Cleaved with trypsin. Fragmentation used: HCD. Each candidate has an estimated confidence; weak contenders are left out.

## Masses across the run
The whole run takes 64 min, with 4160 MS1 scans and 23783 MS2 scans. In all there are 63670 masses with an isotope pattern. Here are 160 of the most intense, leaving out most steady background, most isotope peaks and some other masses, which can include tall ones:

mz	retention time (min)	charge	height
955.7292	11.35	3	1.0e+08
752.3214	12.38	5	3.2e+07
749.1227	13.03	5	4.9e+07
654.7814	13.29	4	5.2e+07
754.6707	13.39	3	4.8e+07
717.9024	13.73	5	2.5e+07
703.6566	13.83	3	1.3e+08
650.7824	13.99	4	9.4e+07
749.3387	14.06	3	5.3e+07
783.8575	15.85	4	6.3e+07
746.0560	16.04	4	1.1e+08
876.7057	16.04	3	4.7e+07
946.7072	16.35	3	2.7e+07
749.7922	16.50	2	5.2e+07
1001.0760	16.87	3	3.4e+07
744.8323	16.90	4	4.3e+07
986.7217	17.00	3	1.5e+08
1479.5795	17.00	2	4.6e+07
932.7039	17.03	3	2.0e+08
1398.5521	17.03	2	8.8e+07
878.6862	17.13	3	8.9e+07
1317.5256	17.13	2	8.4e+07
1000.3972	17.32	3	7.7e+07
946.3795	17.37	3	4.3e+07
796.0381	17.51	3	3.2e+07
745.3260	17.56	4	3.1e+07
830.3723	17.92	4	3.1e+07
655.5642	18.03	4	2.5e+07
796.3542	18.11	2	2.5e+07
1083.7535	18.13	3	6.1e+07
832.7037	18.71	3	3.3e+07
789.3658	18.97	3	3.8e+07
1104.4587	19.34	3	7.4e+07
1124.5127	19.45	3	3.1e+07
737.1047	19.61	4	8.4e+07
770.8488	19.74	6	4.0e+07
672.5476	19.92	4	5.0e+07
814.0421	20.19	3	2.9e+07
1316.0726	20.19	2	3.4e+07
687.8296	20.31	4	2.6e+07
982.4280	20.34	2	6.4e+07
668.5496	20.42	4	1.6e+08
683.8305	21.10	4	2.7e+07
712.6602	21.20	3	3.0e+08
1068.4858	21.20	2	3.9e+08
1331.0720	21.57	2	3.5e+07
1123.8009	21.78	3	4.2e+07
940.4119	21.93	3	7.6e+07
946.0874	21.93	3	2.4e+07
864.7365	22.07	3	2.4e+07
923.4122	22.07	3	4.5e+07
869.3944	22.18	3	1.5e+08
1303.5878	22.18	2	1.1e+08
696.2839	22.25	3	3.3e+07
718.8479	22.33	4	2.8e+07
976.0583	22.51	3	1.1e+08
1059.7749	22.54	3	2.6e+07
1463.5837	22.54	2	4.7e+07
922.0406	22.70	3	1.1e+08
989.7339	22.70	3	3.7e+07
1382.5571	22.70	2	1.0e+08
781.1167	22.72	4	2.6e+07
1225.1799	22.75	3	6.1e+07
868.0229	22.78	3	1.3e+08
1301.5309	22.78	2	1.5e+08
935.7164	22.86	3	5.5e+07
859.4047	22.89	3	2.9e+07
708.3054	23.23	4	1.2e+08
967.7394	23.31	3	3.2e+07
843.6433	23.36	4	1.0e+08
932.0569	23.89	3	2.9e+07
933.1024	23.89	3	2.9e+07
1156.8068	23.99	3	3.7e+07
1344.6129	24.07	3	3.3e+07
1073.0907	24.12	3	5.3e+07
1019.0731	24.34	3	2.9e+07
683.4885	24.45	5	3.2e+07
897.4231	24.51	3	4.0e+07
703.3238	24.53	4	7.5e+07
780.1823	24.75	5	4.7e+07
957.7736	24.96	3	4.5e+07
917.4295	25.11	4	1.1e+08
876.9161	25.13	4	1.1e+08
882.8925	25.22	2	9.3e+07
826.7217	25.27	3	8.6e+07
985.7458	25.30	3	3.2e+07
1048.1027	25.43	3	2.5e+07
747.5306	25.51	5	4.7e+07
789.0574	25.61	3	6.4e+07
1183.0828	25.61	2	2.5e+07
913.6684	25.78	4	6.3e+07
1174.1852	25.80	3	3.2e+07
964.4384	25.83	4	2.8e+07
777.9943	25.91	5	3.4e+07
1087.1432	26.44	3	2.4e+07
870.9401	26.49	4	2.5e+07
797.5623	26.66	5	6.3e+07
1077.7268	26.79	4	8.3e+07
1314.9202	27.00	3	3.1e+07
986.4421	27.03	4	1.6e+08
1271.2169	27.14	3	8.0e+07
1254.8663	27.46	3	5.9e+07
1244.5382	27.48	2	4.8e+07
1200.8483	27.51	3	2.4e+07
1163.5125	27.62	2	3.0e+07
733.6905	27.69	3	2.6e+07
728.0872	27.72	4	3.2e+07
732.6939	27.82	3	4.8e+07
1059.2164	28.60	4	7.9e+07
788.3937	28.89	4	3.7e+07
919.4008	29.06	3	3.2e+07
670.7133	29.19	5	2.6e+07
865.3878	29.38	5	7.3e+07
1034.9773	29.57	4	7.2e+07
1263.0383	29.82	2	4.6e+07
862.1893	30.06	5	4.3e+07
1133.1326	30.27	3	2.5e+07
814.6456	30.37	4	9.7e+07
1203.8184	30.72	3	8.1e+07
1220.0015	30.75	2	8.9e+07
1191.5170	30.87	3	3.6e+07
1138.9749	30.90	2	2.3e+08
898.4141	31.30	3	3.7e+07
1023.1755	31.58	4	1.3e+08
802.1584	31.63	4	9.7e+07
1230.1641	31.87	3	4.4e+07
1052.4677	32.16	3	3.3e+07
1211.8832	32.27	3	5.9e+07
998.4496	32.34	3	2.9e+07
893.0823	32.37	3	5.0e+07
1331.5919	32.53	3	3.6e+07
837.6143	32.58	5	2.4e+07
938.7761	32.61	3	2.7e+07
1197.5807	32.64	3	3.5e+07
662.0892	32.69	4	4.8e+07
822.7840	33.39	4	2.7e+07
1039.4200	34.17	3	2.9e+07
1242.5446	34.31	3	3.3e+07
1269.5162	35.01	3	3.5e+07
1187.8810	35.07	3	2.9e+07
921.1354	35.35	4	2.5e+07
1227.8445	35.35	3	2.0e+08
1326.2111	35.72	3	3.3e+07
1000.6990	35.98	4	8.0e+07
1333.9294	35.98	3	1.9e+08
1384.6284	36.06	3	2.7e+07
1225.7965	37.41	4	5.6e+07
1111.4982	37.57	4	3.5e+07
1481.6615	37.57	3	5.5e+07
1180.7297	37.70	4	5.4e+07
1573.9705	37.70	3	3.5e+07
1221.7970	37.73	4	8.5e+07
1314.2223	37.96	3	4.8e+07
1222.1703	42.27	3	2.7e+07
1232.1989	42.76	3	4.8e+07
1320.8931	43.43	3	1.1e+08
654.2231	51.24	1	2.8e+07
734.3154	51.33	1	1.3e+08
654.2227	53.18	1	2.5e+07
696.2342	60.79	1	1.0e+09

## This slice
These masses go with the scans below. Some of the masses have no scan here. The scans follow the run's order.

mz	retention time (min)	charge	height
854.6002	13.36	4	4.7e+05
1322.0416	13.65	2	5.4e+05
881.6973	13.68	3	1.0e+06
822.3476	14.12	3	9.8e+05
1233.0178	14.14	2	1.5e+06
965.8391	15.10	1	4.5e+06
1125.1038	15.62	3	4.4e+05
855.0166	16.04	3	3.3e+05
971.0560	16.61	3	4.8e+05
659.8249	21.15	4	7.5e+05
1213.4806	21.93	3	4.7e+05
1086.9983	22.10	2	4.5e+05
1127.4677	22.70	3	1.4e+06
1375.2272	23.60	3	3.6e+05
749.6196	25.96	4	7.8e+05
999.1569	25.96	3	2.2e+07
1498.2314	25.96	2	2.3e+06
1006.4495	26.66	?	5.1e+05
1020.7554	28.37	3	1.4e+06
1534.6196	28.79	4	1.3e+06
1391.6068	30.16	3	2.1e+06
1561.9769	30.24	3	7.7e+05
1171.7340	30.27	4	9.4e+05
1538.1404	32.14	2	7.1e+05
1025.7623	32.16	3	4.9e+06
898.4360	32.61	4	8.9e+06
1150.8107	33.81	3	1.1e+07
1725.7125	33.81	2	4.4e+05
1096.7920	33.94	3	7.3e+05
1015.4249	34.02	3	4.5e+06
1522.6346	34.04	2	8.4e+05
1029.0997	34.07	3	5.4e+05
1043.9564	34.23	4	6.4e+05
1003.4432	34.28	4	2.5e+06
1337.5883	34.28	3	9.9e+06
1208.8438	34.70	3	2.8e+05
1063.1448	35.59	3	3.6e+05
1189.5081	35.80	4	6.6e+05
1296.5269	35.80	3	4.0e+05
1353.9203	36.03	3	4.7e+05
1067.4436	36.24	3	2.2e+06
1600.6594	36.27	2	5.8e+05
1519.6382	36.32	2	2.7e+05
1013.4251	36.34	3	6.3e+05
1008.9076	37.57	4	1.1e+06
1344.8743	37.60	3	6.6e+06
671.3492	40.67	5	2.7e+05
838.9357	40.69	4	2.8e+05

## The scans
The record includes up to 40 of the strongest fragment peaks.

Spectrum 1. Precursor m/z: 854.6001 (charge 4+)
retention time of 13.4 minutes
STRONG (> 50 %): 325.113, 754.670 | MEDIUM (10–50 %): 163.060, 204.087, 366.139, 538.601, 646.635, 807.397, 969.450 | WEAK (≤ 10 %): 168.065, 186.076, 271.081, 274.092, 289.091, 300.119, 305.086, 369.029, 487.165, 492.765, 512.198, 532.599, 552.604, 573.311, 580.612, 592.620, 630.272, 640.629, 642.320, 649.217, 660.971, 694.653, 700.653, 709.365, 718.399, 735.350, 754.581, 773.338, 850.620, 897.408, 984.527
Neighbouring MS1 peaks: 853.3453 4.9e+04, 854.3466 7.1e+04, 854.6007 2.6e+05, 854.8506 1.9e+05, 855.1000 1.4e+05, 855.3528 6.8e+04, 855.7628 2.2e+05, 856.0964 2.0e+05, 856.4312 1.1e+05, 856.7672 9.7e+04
Top hit: no reliable match

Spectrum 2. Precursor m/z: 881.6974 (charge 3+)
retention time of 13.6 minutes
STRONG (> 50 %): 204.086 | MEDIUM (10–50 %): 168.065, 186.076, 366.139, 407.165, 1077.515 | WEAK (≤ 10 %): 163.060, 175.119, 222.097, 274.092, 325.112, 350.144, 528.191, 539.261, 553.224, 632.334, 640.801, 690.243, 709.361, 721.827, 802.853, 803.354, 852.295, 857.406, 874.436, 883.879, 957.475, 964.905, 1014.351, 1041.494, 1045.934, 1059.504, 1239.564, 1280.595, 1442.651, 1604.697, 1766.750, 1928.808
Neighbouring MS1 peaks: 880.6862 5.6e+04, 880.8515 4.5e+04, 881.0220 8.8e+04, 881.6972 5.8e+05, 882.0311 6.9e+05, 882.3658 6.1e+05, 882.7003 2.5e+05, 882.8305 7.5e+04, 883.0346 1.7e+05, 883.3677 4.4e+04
Top hit: NQTNLER with an N-glycan of about 1769 Da, composition not settled (prob. 0.90)
Annotation:
HexNAc	204.09
Y1	1077.52
HexNAc-H2O	186.08
HexNAc-2H2O	168.07
HexHexNAc	366.14
Y0	874.44
Hex2HexNAc	528.19
Y5^2+	883.88
Y2	1280.60
Y4^2+ 13C	803.35
Y4^2+	802.85
y1	175.12
Y3^2+	721.83
Y3	1442.65
Y4	1604.70
Y2^2+	640.80
Y5	1766.75
y5	632.33
Y1^2+	539.26

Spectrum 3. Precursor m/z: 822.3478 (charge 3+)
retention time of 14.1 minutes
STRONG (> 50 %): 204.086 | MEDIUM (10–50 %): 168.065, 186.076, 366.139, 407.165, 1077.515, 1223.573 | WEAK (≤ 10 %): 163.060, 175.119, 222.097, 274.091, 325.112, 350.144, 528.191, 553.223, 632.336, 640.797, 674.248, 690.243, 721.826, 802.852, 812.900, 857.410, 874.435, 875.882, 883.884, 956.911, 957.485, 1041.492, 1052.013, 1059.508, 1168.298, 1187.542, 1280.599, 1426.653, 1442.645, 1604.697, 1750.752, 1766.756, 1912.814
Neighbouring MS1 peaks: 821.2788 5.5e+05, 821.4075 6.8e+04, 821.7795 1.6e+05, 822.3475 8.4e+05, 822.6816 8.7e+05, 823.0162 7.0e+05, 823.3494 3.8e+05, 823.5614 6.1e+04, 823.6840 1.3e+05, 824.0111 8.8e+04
Top hit: NQTNLER plus an N-glycan near 1591 Da; its composition is open (prob. 0.90)
Annotation:
HexNAc	204.09
Y1	1077.52
HexNAc-H2O	186.08
HexNAc-2H2O	168.07
Y1+Fuc	1223.57
HexHexNAc	366.14
Y0	874.44
Hex2HexNAc	528.19
Y4^2+	802.85
Y2	1280.60
Y4	1604.70
Y2^2+	640.80
Y3	1442.65
Y5^2+	883.88
y1	175.12
Y3^2+	721.83
Y2+Fuc	1426.65
Y5	1766.76
y5	632.34

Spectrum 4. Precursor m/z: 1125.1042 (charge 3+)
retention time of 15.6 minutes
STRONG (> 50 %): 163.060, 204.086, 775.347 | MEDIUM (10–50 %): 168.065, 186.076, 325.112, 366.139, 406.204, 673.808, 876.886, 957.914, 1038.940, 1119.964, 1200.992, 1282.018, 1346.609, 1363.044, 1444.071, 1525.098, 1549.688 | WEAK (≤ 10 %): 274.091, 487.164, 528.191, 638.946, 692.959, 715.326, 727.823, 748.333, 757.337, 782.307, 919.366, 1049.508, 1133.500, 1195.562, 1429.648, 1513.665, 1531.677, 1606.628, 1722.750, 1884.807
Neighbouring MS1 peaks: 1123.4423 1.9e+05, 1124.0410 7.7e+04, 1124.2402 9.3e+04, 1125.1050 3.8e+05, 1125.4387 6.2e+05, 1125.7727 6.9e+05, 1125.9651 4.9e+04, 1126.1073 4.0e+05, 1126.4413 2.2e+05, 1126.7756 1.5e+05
Top hit: NVTLHC[Carbamidomethyl]TDGSSR with an N-glycan of about 2027 Da, composition not settled (prob. 0.90)
Annotation:
HexNAc	204.09
Y1^2+	775.35
HexHexNAc	366.14
HexNAc-2H2O	168.07
Y1	1549.69
Y2^2+	876.89
Y3^2+	957.91
HexNAc-H2O	186.08
Y4^2+	1038.94
Y0	1346.61
Y0^2+	673.81
Y5^2+	1119.96
y4	406.20
y8	919.37
Hex2HexNAc	528.19
y10	1133.50
y7	782.31
Y3^3+	638.95
Y4^3+	692.96

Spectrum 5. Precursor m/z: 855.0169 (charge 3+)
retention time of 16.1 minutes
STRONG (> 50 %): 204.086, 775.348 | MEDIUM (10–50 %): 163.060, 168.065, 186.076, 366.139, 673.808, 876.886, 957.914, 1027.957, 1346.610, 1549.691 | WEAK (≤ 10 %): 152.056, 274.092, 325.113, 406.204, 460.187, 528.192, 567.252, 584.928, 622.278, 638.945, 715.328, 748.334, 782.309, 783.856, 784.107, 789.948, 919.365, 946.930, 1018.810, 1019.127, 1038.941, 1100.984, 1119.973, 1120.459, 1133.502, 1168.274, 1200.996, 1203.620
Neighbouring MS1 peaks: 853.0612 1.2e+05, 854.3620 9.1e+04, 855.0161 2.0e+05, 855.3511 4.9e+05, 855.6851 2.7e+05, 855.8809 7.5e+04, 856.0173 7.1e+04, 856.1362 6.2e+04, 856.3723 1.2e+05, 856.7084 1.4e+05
Top hit: NVTLHC[Carbamidomethyl]TDGSSR plus an N-glycan near 1216 Da; its composition is open (prob. 0.90)
Annotation:
HexNAc	204.09
Y1^2+	775.35
HexNAc-2H2O	168.07
HexHexNAc	366.14
HexNAc-H2O	186.08
Y0^2+	673.81
Y2^2+	876.89
Y0	1346.61
Y3^2+	957.91
Y1	1549.69
y4	406.20
Y3^3+	638.95
Y4^2+	1038.94
y8	919.37
Y5^2+	1119.97
y7	782.31
Hex2HexNAc	528.19
y10	1133.50
Y2^3+	584.93
y10^2+	567.25
y6	622.28
y8^2+	460.19

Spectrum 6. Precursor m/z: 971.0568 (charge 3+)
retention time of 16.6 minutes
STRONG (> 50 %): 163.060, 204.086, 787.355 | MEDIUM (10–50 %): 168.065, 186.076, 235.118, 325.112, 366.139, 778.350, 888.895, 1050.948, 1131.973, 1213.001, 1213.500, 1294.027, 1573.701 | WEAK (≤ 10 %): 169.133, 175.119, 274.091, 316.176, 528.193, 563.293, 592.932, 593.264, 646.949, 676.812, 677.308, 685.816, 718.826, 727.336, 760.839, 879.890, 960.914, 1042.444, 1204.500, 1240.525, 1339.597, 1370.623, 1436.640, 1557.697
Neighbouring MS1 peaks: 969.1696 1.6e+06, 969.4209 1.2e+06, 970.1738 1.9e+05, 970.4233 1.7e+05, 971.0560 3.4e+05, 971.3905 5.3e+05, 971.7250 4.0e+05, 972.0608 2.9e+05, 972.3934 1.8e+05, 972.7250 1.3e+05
Top hit: HPVNEC[Carbamidomethyl]APYQR plus an N-glycan near 1541 Da; its composition is open (prob. 0.90)
Annotation:
HexNAc	204.09
Y1^2+	787.36
HexNAc-2H2O	168.07
HexHexNAc	366.14
Y5^2+	1131.97
HexNAc-H2O	186.08
Y4^2+	1050.95
Y2^2+	888.90
b2	235.12
Y1	1573.70
b3-H2O	316.18
Y3^3+	646.95
Y0^2+	685.82
Y2^3+ 13C	593.26
Hex2HexNAc	528.19
Y2^3+	592.93
Y0	1370.62
y1	175.12
y4	563.29

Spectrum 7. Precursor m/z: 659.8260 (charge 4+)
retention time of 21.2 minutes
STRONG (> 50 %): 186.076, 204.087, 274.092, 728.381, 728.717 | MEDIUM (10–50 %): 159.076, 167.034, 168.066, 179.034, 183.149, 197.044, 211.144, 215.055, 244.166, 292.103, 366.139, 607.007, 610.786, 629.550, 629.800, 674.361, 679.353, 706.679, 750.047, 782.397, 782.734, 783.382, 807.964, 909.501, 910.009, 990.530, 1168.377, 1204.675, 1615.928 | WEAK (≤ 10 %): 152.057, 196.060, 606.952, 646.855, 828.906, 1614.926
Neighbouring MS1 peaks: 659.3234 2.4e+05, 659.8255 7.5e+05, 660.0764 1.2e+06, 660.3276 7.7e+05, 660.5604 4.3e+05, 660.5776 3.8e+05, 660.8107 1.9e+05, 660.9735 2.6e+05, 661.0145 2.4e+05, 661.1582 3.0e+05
Top hit: unknown

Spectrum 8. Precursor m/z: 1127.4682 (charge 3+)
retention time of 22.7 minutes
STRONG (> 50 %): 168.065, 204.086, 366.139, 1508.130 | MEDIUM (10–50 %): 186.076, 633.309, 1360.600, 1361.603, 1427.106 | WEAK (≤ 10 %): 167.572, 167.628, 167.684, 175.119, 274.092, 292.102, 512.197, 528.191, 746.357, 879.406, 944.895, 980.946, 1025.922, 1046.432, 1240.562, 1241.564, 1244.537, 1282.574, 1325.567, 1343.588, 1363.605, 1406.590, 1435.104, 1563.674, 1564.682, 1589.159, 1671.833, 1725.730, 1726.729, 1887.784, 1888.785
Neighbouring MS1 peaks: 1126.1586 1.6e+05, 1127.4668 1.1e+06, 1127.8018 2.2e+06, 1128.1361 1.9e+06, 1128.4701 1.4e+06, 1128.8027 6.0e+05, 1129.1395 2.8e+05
Top hit: no confident match

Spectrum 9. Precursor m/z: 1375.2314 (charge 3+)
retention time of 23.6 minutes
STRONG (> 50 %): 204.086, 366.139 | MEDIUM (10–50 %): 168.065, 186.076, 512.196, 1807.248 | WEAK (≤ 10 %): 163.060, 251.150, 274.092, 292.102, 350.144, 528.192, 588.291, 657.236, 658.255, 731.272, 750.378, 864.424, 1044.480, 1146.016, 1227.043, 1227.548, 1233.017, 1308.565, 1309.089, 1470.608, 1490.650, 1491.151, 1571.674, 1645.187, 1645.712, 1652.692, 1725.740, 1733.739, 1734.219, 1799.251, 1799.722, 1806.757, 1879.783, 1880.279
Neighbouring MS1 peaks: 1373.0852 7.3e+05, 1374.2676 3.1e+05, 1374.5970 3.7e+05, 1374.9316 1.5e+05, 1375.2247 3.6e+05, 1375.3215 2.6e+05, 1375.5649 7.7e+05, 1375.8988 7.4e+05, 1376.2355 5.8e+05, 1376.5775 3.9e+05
Top hit: not identified

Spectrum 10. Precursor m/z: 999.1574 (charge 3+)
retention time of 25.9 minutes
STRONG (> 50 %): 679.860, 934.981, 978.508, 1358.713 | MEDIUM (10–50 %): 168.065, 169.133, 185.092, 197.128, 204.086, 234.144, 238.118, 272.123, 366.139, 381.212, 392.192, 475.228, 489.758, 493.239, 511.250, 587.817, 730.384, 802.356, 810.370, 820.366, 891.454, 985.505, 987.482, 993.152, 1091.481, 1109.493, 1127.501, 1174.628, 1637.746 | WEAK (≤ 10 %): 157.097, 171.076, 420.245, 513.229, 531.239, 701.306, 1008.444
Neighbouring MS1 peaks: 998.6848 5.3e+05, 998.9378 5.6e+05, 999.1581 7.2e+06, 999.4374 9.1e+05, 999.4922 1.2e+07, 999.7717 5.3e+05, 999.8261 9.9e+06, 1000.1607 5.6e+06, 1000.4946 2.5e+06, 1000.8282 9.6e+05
Top hit: TSTTSASTTSTTPGPGTTPSPVPTTSTASVSK (prob. 0.90)
Annotation:
y14	1358.71
y20^2+	934.98
y10	978.51
y14^2+	679.86
y12	1174.63
y10^2+	489.76
b12-H2O	1109.49
int. PS	185.09
y2	234.14
int. PV-CO	169.13
y21^2+	985.51
b18	1637.75
b12	1127.50
int. PGPGTT	511.25
prec-H2O^3+	993.15
y15^2+	730.38
int. PSPV	381.21
b3-H2O	272.12
b9-H2O	820.37
y12^2+	587.82
int. PV	197.13
b6-H2O	531.24
y4	420.25
int. PS-CO	157.10
b2-H2O	171.08
b11-H2O	1008.44

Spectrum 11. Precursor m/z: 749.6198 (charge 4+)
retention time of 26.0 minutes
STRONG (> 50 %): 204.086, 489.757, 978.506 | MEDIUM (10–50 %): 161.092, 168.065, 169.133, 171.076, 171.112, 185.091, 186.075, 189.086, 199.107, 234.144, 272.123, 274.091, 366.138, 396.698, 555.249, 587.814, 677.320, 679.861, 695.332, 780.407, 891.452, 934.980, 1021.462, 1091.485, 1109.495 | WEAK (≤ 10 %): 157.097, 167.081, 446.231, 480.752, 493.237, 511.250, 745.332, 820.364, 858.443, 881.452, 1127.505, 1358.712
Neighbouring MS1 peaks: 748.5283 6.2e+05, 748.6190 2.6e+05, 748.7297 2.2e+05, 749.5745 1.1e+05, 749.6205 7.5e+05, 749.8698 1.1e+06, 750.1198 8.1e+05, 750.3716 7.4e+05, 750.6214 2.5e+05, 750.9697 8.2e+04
The same neutral mass as scan 10, at another charge and at about the same time. Shared peaks include scan 10's b12, y2, y10, y10^2+, y12^2+, y14, y14^2+ and y20^2+.
Top hit: TSTTSASTTSTTPGPGTTPSPVPTTSTASVSK (prob. 0.90)
Annotation:
y10	978.51
y10^2+	489.76
y20^2+	934.98
int. PS	185.09
y8	780.41
b3-H2O	272.12
y14^2+	679.86
b2-H2O	171.08
y2	234.14
b2	189.09
y12^2+	587.81
int. TP	199.11
b12-H2O	1109.50
int. TP-CO	171.11
a2	161.09
y14	1358.71
b12	1127.51
y10-H2O^2+	480.75
y9	881.45
int. PGPGTT	511.25
b9-H2O	820.36
int. PS-H2O	167.08
int. PS-CO	157.10

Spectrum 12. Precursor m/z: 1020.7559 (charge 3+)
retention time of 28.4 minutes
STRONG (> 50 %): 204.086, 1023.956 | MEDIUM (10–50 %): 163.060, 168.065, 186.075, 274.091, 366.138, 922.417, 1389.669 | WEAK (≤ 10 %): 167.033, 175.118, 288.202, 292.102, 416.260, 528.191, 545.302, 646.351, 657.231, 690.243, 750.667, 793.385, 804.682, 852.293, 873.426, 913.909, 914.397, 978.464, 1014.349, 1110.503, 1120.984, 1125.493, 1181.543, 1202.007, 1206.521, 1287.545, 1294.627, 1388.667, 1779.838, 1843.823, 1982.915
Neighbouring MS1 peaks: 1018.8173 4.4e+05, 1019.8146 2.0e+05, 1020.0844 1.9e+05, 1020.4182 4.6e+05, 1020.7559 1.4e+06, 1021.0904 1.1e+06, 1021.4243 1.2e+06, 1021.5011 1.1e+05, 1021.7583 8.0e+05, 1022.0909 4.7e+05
Top hit: GTFTDC[Carbamidomethyl]ALANM[Oxidation]TEQIR with an N-glycan of about 1216 Da, composition not settled (prob. 0.90)
Annotation:
HexNAc	204.09
Y1^2+	1023.96
HexHexNAc	366.14
HexNAc-2H2O	168.07
HexNAc-H2O	186.08
Y0^2+	922.42
y1	175.12
Hex2HexNAc	528.19
Y2^2+	1125.49
Y3^2+	1206.52
Y0	1843.82
Y4^2+	1287.55
y5	646.35
Y3^3+	804.68
y3	416.26
Y2^3+	750.67
y8	978.46
y4	545.30
y2	288.20
y6	793.39

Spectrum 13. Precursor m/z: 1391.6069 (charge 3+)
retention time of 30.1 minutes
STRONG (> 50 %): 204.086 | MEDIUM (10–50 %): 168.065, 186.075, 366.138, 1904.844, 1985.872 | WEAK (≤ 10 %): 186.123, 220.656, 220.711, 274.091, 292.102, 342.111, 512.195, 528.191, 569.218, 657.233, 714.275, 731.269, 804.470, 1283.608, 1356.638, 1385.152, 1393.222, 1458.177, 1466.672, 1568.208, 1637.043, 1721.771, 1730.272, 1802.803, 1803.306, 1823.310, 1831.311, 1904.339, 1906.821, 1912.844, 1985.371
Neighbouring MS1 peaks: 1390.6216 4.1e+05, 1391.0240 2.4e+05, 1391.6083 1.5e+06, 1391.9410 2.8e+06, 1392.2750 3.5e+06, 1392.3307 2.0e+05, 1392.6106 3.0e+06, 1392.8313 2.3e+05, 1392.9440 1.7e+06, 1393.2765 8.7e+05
Top hit: not identified

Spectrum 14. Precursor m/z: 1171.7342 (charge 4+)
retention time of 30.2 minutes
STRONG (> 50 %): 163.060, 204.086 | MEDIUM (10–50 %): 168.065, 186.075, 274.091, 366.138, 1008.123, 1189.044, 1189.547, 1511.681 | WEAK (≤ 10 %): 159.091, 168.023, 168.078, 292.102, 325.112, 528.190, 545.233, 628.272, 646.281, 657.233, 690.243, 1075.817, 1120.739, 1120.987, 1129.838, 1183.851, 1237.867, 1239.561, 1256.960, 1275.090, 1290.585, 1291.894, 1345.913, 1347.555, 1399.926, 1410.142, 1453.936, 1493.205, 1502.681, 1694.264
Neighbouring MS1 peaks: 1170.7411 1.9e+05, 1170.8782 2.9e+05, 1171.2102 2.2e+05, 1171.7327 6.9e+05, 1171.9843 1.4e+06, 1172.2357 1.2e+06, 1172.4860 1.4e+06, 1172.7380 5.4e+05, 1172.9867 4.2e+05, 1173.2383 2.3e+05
Top hit: unassigned

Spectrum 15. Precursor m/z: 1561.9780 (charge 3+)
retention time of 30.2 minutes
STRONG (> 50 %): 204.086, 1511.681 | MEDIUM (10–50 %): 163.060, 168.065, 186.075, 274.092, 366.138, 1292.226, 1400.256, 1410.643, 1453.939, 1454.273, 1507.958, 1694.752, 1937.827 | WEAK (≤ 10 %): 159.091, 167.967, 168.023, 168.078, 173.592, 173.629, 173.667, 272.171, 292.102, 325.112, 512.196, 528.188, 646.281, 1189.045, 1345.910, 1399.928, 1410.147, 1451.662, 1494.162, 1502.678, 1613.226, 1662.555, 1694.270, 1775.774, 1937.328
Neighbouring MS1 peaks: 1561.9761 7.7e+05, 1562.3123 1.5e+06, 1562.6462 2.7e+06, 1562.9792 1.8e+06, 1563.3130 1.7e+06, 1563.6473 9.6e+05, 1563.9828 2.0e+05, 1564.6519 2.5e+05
Top hit: not identified

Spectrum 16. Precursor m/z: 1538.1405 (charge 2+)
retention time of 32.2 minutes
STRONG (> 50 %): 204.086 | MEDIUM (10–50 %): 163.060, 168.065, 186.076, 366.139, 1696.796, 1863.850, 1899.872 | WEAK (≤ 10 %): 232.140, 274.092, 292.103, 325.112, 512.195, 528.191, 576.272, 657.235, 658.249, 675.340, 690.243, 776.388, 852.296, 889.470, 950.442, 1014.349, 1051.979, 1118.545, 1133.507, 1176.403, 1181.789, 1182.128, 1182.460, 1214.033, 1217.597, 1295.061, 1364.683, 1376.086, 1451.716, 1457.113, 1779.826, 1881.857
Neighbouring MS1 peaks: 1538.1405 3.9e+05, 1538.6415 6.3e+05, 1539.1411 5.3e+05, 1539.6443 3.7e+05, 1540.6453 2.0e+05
Top hit: NMSFVNDLTVTQDGR carrying about 1378 Da of N-glycan of unsettled composition (prob. 0.90)
Annotation:
HexNAc	204.09
Y1	1899.87
HexHexNAc	366.14
HexNAc-2H2O	168.07
HexNAc-H2O	186.08
Y0	1696.80
y2	232.14
y5	576.27
y8	889.47
Y5^2+	1295.06
Hex2HexNAc	528.19
y10	1118.55
Y2^2+	1051.98
Y4^2+	1214.03
y7	776.39
Y1^2+	950.44
y6	675.34
y12	1364.68
y13	1451.72

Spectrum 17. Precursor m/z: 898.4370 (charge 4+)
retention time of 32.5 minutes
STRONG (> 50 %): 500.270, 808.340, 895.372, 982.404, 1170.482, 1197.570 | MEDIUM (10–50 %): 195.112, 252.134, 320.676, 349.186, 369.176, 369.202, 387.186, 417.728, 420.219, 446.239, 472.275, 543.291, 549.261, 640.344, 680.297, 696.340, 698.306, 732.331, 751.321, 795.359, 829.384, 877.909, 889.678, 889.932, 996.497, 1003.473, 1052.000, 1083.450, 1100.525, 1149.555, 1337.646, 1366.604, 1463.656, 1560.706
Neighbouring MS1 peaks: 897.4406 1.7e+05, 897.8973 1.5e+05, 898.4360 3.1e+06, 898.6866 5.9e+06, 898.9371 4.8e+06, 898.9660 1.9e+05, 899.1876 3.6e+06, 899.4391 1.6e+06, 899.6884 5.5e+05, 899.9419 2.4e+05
Top hit: none found

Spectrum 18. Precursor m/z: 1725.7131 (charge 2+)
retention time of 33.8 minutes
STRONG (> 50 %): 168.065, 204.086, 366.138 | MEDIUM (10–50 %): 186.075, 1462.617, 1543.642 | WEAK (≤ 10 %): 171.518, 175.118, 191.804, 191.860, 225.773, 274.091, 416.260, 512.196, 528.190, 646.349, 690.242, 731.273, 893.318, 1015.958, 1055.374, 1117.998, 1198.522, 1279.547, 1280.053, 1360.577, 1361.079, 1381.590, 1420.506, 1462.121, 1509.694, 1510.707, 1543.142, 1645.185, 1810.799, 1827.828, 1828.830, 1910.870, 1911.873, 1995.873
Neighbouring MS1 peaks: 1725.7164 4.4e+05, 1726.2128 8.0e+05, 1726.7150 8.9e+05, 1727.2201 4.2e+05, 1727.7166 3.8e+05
Top hit: GTFTDC[Carbamidomethyl]ALANMTEQIR carrying about 1623 Da of N-glycan of unsettled composition (prob. 0.90)
Annotation:
HexHexNAc	366.14
HexNAc	204.09
HexNAc-2H2O	168.07
HexNAc-H2O	186.08
Y4^2+ 13C	1280.05
Hex2HexNAc	528.19
y1	175.12
Y0 13C	1828.83
Y5^2+ 13C	1361.08
Y0	1827.83
y3	416.26
y5	646.35
Y4^2+	1279.55
Y5^2+	1360.58
Y1^2+	1015.96
Y3^2+	1198.52

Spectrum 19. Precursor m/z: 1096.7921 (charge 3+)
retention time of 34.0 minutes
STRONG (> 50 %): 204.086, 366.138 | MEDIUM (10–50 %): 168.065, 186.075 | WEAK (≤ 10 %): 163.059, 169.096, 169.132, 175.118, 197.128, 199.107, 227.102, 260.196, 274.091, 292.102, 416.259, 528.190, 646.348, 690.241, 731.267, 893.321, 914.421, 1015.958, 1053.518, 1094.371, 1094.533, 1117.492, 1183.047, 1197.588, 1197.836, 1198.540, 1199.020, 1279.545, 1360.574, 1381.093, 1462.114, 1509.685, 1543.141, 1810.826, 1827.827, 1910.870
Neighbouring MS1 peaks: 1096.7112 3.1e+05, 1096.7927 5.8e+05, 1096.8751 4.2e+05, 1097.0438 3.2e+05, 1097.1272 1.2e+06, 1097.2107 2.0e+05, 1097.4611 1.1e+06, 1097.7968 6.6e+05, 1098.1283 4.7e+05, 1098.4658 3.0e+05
Top hit: GTFTDC[Carbamidomethyl]ALANMTEQIR, glycosylated (about 1461 Da of glycan, composition uncertain) (prob. 0.90)
Annotation:
HexNAc	204.09
HexHexNAc	366.14
HexNAc-2H2O	168.07
HexNAc-H2O	186.08
Y5^2+	1360.57
Y4^2+	1279.55
Y1^2+	1015.96
Hex2HexNAc	528.19
Y0	1827.83
y1	175.12
Y3^2+	1198.54
y5	646.35
y3	416.26
Y2^2+	1117.49
Y0^2+	914.42

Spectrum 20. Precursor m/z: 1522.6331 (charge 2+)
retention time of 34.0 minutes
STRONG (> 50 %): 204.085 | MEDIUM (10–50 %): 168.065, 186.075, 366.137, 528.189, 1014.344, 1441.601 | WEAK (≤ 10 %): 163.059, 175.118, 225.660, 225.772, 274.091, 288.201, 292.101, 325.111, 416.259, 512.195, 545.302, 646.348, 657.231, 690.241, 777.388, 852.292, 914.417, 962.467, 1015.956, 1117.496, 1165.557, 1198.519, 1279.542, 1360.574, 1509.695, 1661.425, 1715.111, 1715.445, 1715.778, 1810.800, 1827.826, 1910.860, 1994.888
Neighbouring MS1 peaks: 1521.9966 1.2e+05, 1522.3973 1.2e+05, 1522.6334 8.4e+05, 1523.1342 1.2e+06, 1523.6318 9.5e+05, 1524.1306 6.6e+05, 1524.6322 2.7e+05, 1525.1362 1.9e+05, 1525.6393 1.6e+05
Top hit: GTFTDC[Carbamidomethyl]ALANMTEQIR carrying about 1216 Da of N-glycan of unsettled composition (prob. 0.90)
Annotation:
HexNAc	204.09
HexNAc-2H2O	168.07
HexHexNAc	366.14
HexNAc-H2O	186.08
Hex2HexNAc	528.19
Y5^2+	1360.57
Y0	1827.83
y1	175.12
Y1^2+	1015.96
Y4^2+	1279.54
y3	416.26
Y2^2+	1117.50
y5	646.35
y6	777.39
y4	545.30
Y3^2+	1198.52
Y0^2+	914.42
y2	288.20
y8	962.47

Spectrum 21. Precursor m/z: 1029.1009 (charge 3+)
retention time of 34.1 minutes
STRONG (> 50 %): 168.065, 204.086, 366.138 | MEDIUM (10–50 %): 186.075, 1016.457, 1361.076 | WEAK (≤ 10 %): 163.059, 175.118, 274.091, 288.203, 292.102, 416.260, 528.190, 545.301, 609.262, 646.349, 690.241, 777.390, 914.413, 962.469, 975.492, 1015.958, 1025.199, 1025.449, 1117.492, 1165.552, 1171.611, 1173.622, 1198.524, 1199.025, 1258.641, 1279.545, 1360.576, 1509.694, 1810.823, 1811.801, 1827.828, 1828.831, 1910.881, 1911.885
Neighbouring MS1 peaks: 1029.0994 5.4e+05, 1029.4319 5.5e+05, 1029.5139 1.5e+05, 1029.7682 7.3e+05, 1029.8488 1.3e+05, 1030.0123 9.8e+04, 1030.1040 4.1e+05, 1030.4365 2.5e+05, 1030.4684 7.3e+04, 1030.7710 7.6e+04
Top hit: GTFTDC[Carbamidomethyl]ALANMTEQIR with an N-glycan of about 1257 Da, composition not settled (prob. 0.90)
Annotation:
HexNAc	204.09
HexHexNAc	366.14
HexNAc-2H2O	168.07
HexNAc-H2O	186.08
Y5^2+ 13C	1361.08
Y1^2+ 13C	1016.46
Y4^2+	1279.55
Hex2HexNAc	528.19
Y5^2+	1360.58
Y1^2+	1015.96
Y3^2+ 13C	1199.03
Y0 13C	1828.83
y1	175.12
Y0	1827.83
Y2^2+	1117.49
Y3^2+	1198.52
y3	416.26
y5	646.35
y6	777.39
y4	545.30
Y0^2+	914.41
y8	962.47
y2	288.20

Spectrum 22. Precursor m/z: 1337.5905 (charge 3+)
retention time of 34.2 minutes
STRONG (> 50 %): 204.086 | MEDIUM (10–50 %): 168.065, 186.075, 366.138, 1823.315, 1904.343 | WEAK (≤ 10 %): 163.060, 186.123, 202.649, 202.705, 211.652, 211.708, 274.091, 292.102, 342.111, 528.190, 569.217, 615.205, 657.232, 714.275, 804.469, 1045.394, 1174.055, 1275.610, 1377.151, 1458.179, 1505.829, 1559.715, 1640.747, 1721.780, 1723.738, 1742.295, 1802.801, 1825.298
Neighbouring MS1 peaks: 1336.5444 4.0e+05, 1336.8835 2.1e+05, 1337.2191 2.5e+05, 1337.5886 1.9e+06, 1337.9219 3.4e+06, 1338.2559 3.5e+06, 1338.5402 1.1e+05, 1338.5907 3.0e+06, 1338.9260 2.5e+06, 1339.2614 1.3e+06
Top hit: LAGKPTHVNVSVVMAEVDGTC[Carbamidomethyl]Y plus an N-glycan near 1664 Da; its composition is open (prob. 0.90)
Annotation:
HexNAc	204.09
HexNAc-2H2O	168.07
HexHexNAc	366.14
HexNAc-H2O	186.08
Y1^2+	1275.61
Y2^2+	1377.15
y2	342.11
Hex2HexNAc	528.19
b8	804.47
int. GK	186.12
y6	714.28
Y3^2+	1458.18
y5	615.21
y9	1045.39

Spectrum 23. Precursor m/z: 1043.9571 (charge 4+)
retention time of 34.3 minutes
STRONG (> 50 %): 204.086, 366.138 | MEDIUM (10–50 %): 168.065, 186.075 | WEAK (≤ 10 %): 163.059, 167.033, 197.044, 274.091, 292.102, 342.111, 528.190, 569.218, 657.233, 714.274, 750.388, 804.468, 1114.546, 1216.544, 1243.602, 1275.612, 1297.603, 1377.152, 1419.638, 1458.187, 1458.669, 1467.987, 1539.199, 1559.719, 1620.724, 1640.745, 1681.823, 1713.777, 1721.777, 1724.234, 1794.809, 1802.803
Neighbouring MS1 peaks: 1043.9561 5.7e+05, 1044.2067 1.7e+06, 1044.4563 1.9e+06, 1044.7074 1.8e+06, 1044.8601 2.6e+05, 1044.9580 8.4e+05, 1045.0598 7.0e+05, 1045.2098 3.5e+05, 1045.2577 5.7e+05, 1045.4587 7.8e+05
Top hit: not identified

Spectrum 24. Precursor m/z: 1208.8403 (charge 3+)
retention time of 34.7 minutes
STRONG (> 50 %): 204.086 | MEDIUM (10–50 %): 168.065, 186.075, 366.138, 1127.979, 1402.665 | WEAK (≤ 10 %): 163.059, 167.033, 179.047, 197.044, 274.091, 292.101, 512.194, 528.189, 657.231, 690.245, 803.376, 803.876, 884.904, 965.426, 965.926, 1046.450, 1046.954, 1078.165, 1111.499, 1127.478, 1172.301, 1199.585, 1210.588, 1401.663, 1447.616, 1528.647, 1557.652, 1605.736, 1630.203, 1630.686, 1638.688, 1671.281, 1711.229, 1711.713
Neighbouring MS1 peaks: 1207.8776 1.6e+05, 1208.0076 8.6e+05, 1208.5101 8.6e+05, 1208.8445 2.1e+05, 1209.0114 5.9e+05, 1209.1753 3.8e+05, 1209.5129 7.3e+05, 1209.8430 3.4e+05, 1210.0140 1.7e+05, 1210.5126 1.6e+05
Top hit: no peptide assigned

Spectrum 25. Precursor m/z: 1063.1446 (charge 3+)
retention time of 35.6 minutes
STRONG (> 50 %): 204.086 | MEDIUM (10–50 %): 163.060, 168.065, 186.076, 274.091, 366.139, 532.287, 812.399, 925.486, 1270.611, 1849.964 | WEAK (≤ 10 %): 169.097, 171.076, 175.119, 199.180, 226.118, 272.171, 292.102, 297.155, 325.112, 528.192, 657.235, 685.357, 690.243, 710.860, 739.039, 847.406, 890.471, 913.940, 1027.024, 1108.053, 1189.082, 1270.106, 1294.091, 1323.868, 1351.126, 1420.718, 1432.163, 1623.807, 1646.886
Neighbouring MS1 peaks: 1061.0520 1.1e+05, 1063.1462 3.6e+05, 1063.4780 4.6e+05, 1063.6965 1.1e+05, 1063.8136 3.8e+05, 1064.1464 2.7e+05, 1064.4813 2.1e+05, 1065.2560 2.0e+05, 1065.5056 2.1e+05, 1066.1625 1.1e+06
Top hit: LLPAFNTTSGLPYPR with an N-glycan of about 1541 Da, composition not settled (prob. 0.90)
Annotation:
HexNAc	204.09
HexNAc-2H2O	168.07
HexHexNAc	366.14
Y1^2+	925.49
HexNAc-H2O	186.08
Y1	1849.96
y4	532.29
Y5^2+ 13C	1270.61
y2	272.17
Y4^2+	1189.08
Y2^2+	1027.02
Y3^2+	1108.05
Hex2HexNAc	528.19
y13^2+	710.86
Y5^2+	1270.11
int. PA	169.10
y1	175.12
Y0	1646.89
a2	199.18
y13	1420.72
y8	890.47
Y3^3+	739.04

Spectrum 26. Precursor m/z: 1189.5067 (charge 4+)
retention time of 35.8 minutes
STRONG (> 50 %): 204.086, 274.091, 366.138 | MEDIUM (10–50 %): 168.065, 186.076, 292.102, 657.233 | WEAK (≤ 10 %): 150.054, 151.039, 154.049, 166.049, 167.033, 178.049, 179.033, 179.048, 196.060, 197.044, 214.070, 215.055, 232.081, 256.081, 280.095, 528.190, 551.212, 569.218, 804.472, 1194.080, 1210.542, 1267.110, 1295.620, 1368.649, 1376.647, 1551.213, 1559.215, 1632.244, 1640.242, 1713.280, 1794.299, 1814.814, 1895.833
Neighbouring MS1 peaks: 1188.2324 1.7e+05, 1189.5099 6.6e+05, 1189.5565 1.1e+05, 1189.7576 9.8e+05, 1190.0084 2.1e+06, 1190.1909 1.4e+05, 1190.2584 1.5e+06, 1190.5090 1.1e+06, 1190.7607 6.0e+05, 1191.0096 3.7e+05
Top hit: unknown

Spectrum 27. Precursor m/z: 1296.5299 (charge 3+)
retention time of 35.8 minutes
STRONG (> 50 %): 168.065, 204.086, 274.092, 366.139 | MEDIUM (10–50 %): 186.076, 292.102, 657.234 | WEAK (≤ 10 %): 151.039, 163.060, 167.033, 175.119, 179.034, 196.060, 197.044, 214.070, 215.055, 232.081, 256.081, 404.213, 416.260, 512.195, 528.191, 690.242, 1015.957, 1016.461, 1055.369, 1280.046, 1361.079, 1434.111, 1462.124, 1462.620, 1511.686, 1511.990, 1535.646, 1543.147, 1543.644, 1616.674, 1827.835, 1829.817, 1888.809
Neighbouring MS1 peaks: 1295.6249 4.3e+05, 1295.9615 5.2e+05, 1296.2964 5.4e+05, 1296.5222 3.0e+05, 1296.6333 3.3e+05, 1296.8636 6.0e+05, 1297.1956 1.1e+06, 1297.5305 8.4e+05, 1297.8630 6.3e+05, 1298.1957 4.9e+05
Top hit: no reliable match

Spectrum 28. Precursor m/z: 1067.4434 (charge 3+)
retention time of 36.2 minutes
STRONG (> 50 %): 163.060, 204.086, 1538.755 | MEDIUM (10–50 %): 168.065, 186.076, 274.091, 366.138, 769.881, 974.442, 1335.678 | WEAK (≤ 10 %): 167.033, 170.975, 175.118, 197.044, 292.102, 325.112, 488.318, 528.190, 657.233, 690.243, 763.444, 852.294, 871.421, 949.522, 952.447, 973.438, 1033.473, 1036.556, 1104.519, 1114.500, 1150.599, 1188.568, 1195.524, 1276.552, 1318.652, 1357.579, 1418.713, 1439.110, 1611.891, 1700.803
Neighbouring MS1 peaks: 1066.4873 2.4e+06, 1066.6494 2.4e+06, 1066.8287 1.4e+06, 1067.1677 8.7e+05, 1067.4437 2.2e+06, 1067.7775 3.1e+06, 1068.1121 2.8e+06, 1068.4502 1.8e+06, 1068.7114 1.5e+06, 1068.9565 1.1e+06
Top hit: ANNSWFQSILR plus an N-glycan near 1865 Da; its composition is open (prob. 0.90)
Annotation:
HexNAc	204.09
Y1	1538.76
HexHexNAc	366.14
HexNAc-2H2O	168.07
Y1^2+	769.88
HexNAc-H2O	186.08
Y0	1335.68
Y2^2+	871.42
Y4^2+	1033.47
Y3^2+	952.45
Hex2HexNAc	528.19
Y5^2+	1114.50
y6	763.44
y1	175.12
y4	488.32
y7	949.52
y9	1150.60
y8	1036.56

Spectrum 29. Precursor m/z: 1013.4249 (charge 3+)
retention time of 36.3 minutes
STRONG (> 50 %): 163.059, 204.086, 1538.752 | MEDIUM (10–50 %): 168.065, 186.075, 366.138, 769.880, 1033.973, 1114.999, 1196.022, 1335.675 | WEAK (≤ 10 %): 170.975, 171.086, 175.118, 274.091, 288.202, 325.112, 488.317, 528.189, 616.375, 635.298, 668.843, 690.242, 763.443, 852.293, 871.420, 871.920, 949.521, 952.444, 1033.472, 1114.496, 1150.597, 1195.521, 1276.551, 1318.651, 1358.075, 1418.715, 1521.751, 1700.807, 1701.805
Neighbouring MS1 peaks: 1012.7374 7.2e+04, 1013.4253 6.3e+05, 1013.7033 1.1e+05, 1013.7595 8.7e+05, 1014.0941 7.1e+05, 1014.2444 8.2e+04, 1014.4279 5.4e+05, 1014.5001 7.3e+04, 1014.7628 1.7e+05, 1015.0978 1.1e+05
Top hit: ANNSWFQSILR plus an N-glycan near 1703 Da; its composition is open (prob. 0.90)
Annotation:
HexNAc	204.09
Y1	1538.75
Y1^2+	769.88
HexNAc-2H2O	168.07
HexHexNAc	366.14
HexNAc-H2O	186.08
Y4^2+ 13C	1033.97
Y0	1335.68
Y5^2+ 13C	1115.00
Y2^2+ 13C	871.92
Hex2HexNAc	528.19
y6	763.44
Y2^2+	871.42
Y3^2+	952.44
Y5^2+	1114.50
Y4^2+	1033.47
y1	175.12
y7	949.52
y5	616.38
y4	488.32
Y3^3+	635.30
y2	288.20
y9	1150.60

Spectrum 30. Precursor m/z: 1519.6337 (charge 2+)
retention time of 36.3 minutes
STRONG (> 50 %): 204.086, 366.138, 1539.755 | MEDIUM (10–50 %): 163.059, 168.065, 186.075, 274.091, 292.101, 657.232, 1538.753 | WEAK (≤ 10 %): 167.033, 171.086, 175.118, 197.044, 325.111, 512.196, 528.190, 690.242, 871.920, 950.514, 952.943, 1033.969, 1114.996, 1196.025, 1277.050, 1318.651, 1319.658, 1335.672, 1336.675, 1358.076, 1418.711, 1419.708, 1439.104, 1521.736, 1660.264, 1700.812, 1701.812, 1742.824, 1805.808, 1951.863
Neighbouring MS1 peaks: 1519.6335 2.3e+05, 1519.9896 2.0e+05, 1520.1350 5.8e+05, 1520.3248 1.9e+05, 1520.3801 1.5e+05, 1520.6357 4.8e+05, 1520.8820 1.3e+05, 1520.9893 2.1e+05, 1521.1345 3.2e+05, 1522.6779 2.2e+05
Top hit: no confident match

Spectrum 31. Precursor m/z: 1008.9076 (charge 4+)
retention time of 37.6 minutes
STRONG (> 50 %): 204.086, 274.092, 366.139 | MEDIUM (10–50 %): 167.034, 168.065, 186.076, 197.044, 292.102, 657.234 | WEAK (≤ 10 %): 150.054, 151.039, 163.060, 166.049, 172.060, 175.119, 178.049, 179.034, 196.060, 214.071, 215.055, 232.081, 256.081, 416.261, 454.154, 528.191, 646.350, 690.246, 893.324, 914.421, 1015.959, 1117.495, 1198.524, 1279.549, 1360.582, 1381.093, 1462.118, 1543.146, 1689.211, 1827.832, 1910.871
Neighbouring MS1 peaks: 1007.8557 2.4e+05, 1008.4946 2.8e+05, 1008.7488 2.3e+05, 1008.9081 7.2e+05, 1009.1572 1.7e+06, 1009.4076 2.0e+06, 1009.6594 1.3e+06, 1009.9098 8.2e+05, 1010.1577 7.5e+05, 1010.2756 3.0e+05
Top hit: GTFTDC[Carbamidomethyl]ALAN[Glycan:HexNAc4Hex5NeuAc2]MTEQIR (prob. 0.90)
Annotation:
NeuAc-H2O	274.09
HexNAc	204.09
HexHexNAc	366.14
HexNAc-2H2O	168.07
NeuAc	292.10
HexNAc-H2O	186.08
HexHexNAcNeuAc	657.23
Hex2HexNAc	528.19
Y1^2+	1015.96
Y4^2+	1279.55
Y5^2+	1360.58
Y0	1827.83
y1	175.12
y3	416.26
Y3^2+	1198.52
y5	646.35
Y0^2+	914.42
Y2^2+	1117.50

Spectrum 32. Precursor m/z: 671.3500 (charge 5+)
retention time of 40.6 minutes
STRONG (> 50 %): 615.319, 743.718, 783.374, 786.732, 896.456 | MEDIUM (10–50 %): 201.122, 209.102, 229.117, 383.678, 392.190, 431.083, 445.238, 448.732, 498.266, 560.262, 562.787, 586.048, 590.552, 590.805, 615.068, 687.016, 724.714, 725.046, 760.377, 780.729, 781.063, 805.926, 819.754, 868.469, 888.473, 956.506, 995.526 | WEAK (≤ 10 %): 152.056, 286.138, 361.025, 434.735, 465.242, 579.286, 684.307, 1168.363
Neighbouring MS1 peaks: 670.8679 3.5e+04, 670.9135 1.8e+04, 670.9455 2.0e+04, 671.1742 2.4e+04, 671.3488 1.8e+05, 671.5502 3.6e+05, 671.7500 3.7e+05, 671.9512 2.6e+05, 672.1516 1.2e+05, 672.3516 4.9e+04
Top hit: VIHDNFGIVEGLM[Oxidation]TTVHAITATQKTVDGPSGK (prob. 0.90)
Annotation:
y22^3+	743.72
b8	896.46
b7	783.37
y23^3+	786.73
y24^3+	819.75
y5	445.24
y8	760.38
y21^3+ 13C	725.05
int. TV	201.12
int. VE	229.12
b8^2+	448.73
b10^2+	562.79
y20^3+	687.02
b9^2+	498.27
y6	560.26
y19^2+	956.51
b9	995.53
y16^2+	805.93
y21^3+	724.71
y9	888.47
int. HA	209.10
b7-NH3^2+	383.68
b7^2+	392.19
int. VEG	286.14
b5	579.29
b4	465.24

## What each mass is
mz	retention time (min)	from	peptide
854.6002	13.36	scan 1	no label
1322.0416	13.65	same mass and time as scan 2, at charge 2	NQTNLER with an N-glycan of about 1769 Da, composition not settled
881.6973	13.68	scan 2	NQTNLER plus an N-glycan near 1769 Da; its composition is open
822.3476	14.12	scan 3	NQTNLER carrying about 1591 Da of N-glycan of unsettled composition
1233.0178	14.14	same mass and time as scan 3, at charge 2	NQTNLER, glycosylated (about 1591 Da of glycan, composition uncertain)
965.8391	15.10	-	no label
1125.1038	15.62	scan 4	NVTLHC[Carbamidomethyl]TDGSSR plus an N-glycan near 2027 Da; its composition is open
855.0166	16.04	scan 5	NVTLHC[Carbamidomethyl]TDGSSR with an N-glycan of about 1216 Da, composition not settled
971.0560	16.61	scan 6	HPVNEC[Carbamidomethyl]APYQR with an N-glycan of about 1541 Da, composition not settled
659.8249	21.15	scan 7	no label
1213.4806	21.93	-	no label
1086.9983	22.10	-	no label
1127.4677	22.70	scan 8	no label
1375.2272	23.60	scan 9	no label
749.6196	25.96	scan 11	TSTTSASTTSTTPGPGTTPSPVPTTSTASVSK
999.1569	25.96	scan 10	TSTTSASTTSTTPGPGTTPSPVPTTSTASVSK
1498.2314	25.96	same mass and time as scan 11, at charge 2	TSTTSASTTSTTPGPGTTPSPVPTTSTASVSK
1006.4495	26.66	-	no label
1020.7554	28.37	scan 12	GTFTDC[Carbamidomethyl]ALANM[Oxidation]TEQIR plus an N-glycan near 1216 Da; its composition is open
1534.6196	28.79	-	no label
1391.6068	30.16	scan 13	no label
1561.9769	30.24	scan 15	no label
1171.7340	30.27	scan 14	no label
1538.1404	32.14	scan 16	NMSFVNDLTVTQDGR with an N-glycan of about 1378 Da, composition not settled
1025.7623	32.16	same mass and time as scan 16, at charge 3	NMSFVNDLTVTQDGR carrying about 1378 Da of N-glycan of unsettled composition
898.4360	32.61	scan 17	no label
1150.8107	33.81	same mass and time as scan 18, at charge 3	GTFTDC[Carbamidomethyl]ALANMTEQIR, glycosylated (about 1623 Da of glycan, composition uncertain)
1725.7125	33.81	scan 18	GTFTDC[Carbamidomethyl]ALANMTEQIR plus an N-glycan near 1623 Da; its composition is open
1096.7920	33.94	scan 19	GTFTDC[Carbamidomethyl]ALANMTEQIR carrying about 1461 Da of N-glycan of unsettled composition
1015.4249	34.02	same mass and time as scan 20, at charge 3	GTFTDC[Carbamidomethyl]ALANMTEQIR with an N-glycan of about 1216 Da, composition not settled
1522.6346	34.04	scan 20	GTFTDC[Carbamidomethyl]ALANMTEQIR with an N-glycan of about 1216 Da, composition not settled
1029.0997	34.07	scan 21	GTFTDC[Carbamidomethyl]ALANMTEQIR, glycosylated (about 1257 Da of glycan, composition uncertain)
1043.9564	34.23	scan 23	no label
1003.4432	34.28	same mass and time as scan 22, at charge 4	LAGKPTHVNVSVVMAEVDGTC[Carbamidomethyl]Y, glycosylated (about 1664 Da of glycan, composition uncertain)
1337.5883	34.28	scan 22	LAGKPTHVNVSVVMAEVDGTC[Carbamidomethyl]Y carrying about 1664 Da of N-glycan of unsettled composition
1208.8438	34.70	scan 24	no label
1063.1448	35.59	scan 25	LLPAFNTTSGLPYPR plus an N-glycan near 1541 Da; its composition is open
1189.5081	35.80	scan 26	no label
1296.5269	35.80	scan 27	no label
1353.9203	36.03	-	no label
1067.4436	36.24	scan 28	ANNSWFQSILR plus an N-glycan near 1865 Da; its composition is open
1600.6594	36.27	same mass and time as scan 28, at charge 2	ANNSWFQSILR, glycosylated (about 1865 Da of glycan, composition uncertain)
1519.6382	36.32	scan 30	no label
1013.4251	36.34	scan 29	ANNSWFQSILR plus an N-glycan near 1703 Da; its composition is open
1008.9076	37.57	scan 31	GTFTDC[Carbamidomethyl]ALAN[Glycan:HexNAc4Hex5NeuAc2]MTEQIR
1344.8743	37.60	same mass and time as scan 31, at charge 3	GTFTDC[Carbamidomethyl]ALAN[Glycan:HexNAc4Hex5NeuAc2]MTEQIR
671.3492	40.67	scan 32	VIHDNFGIVEGLM[Oxidation]TTVHAITATQKTVDGPSGK
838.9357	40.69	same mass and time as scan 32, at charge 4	VIHDNFGIVEGLM[Oxidation]TTVHAITATQKTVDGPSGK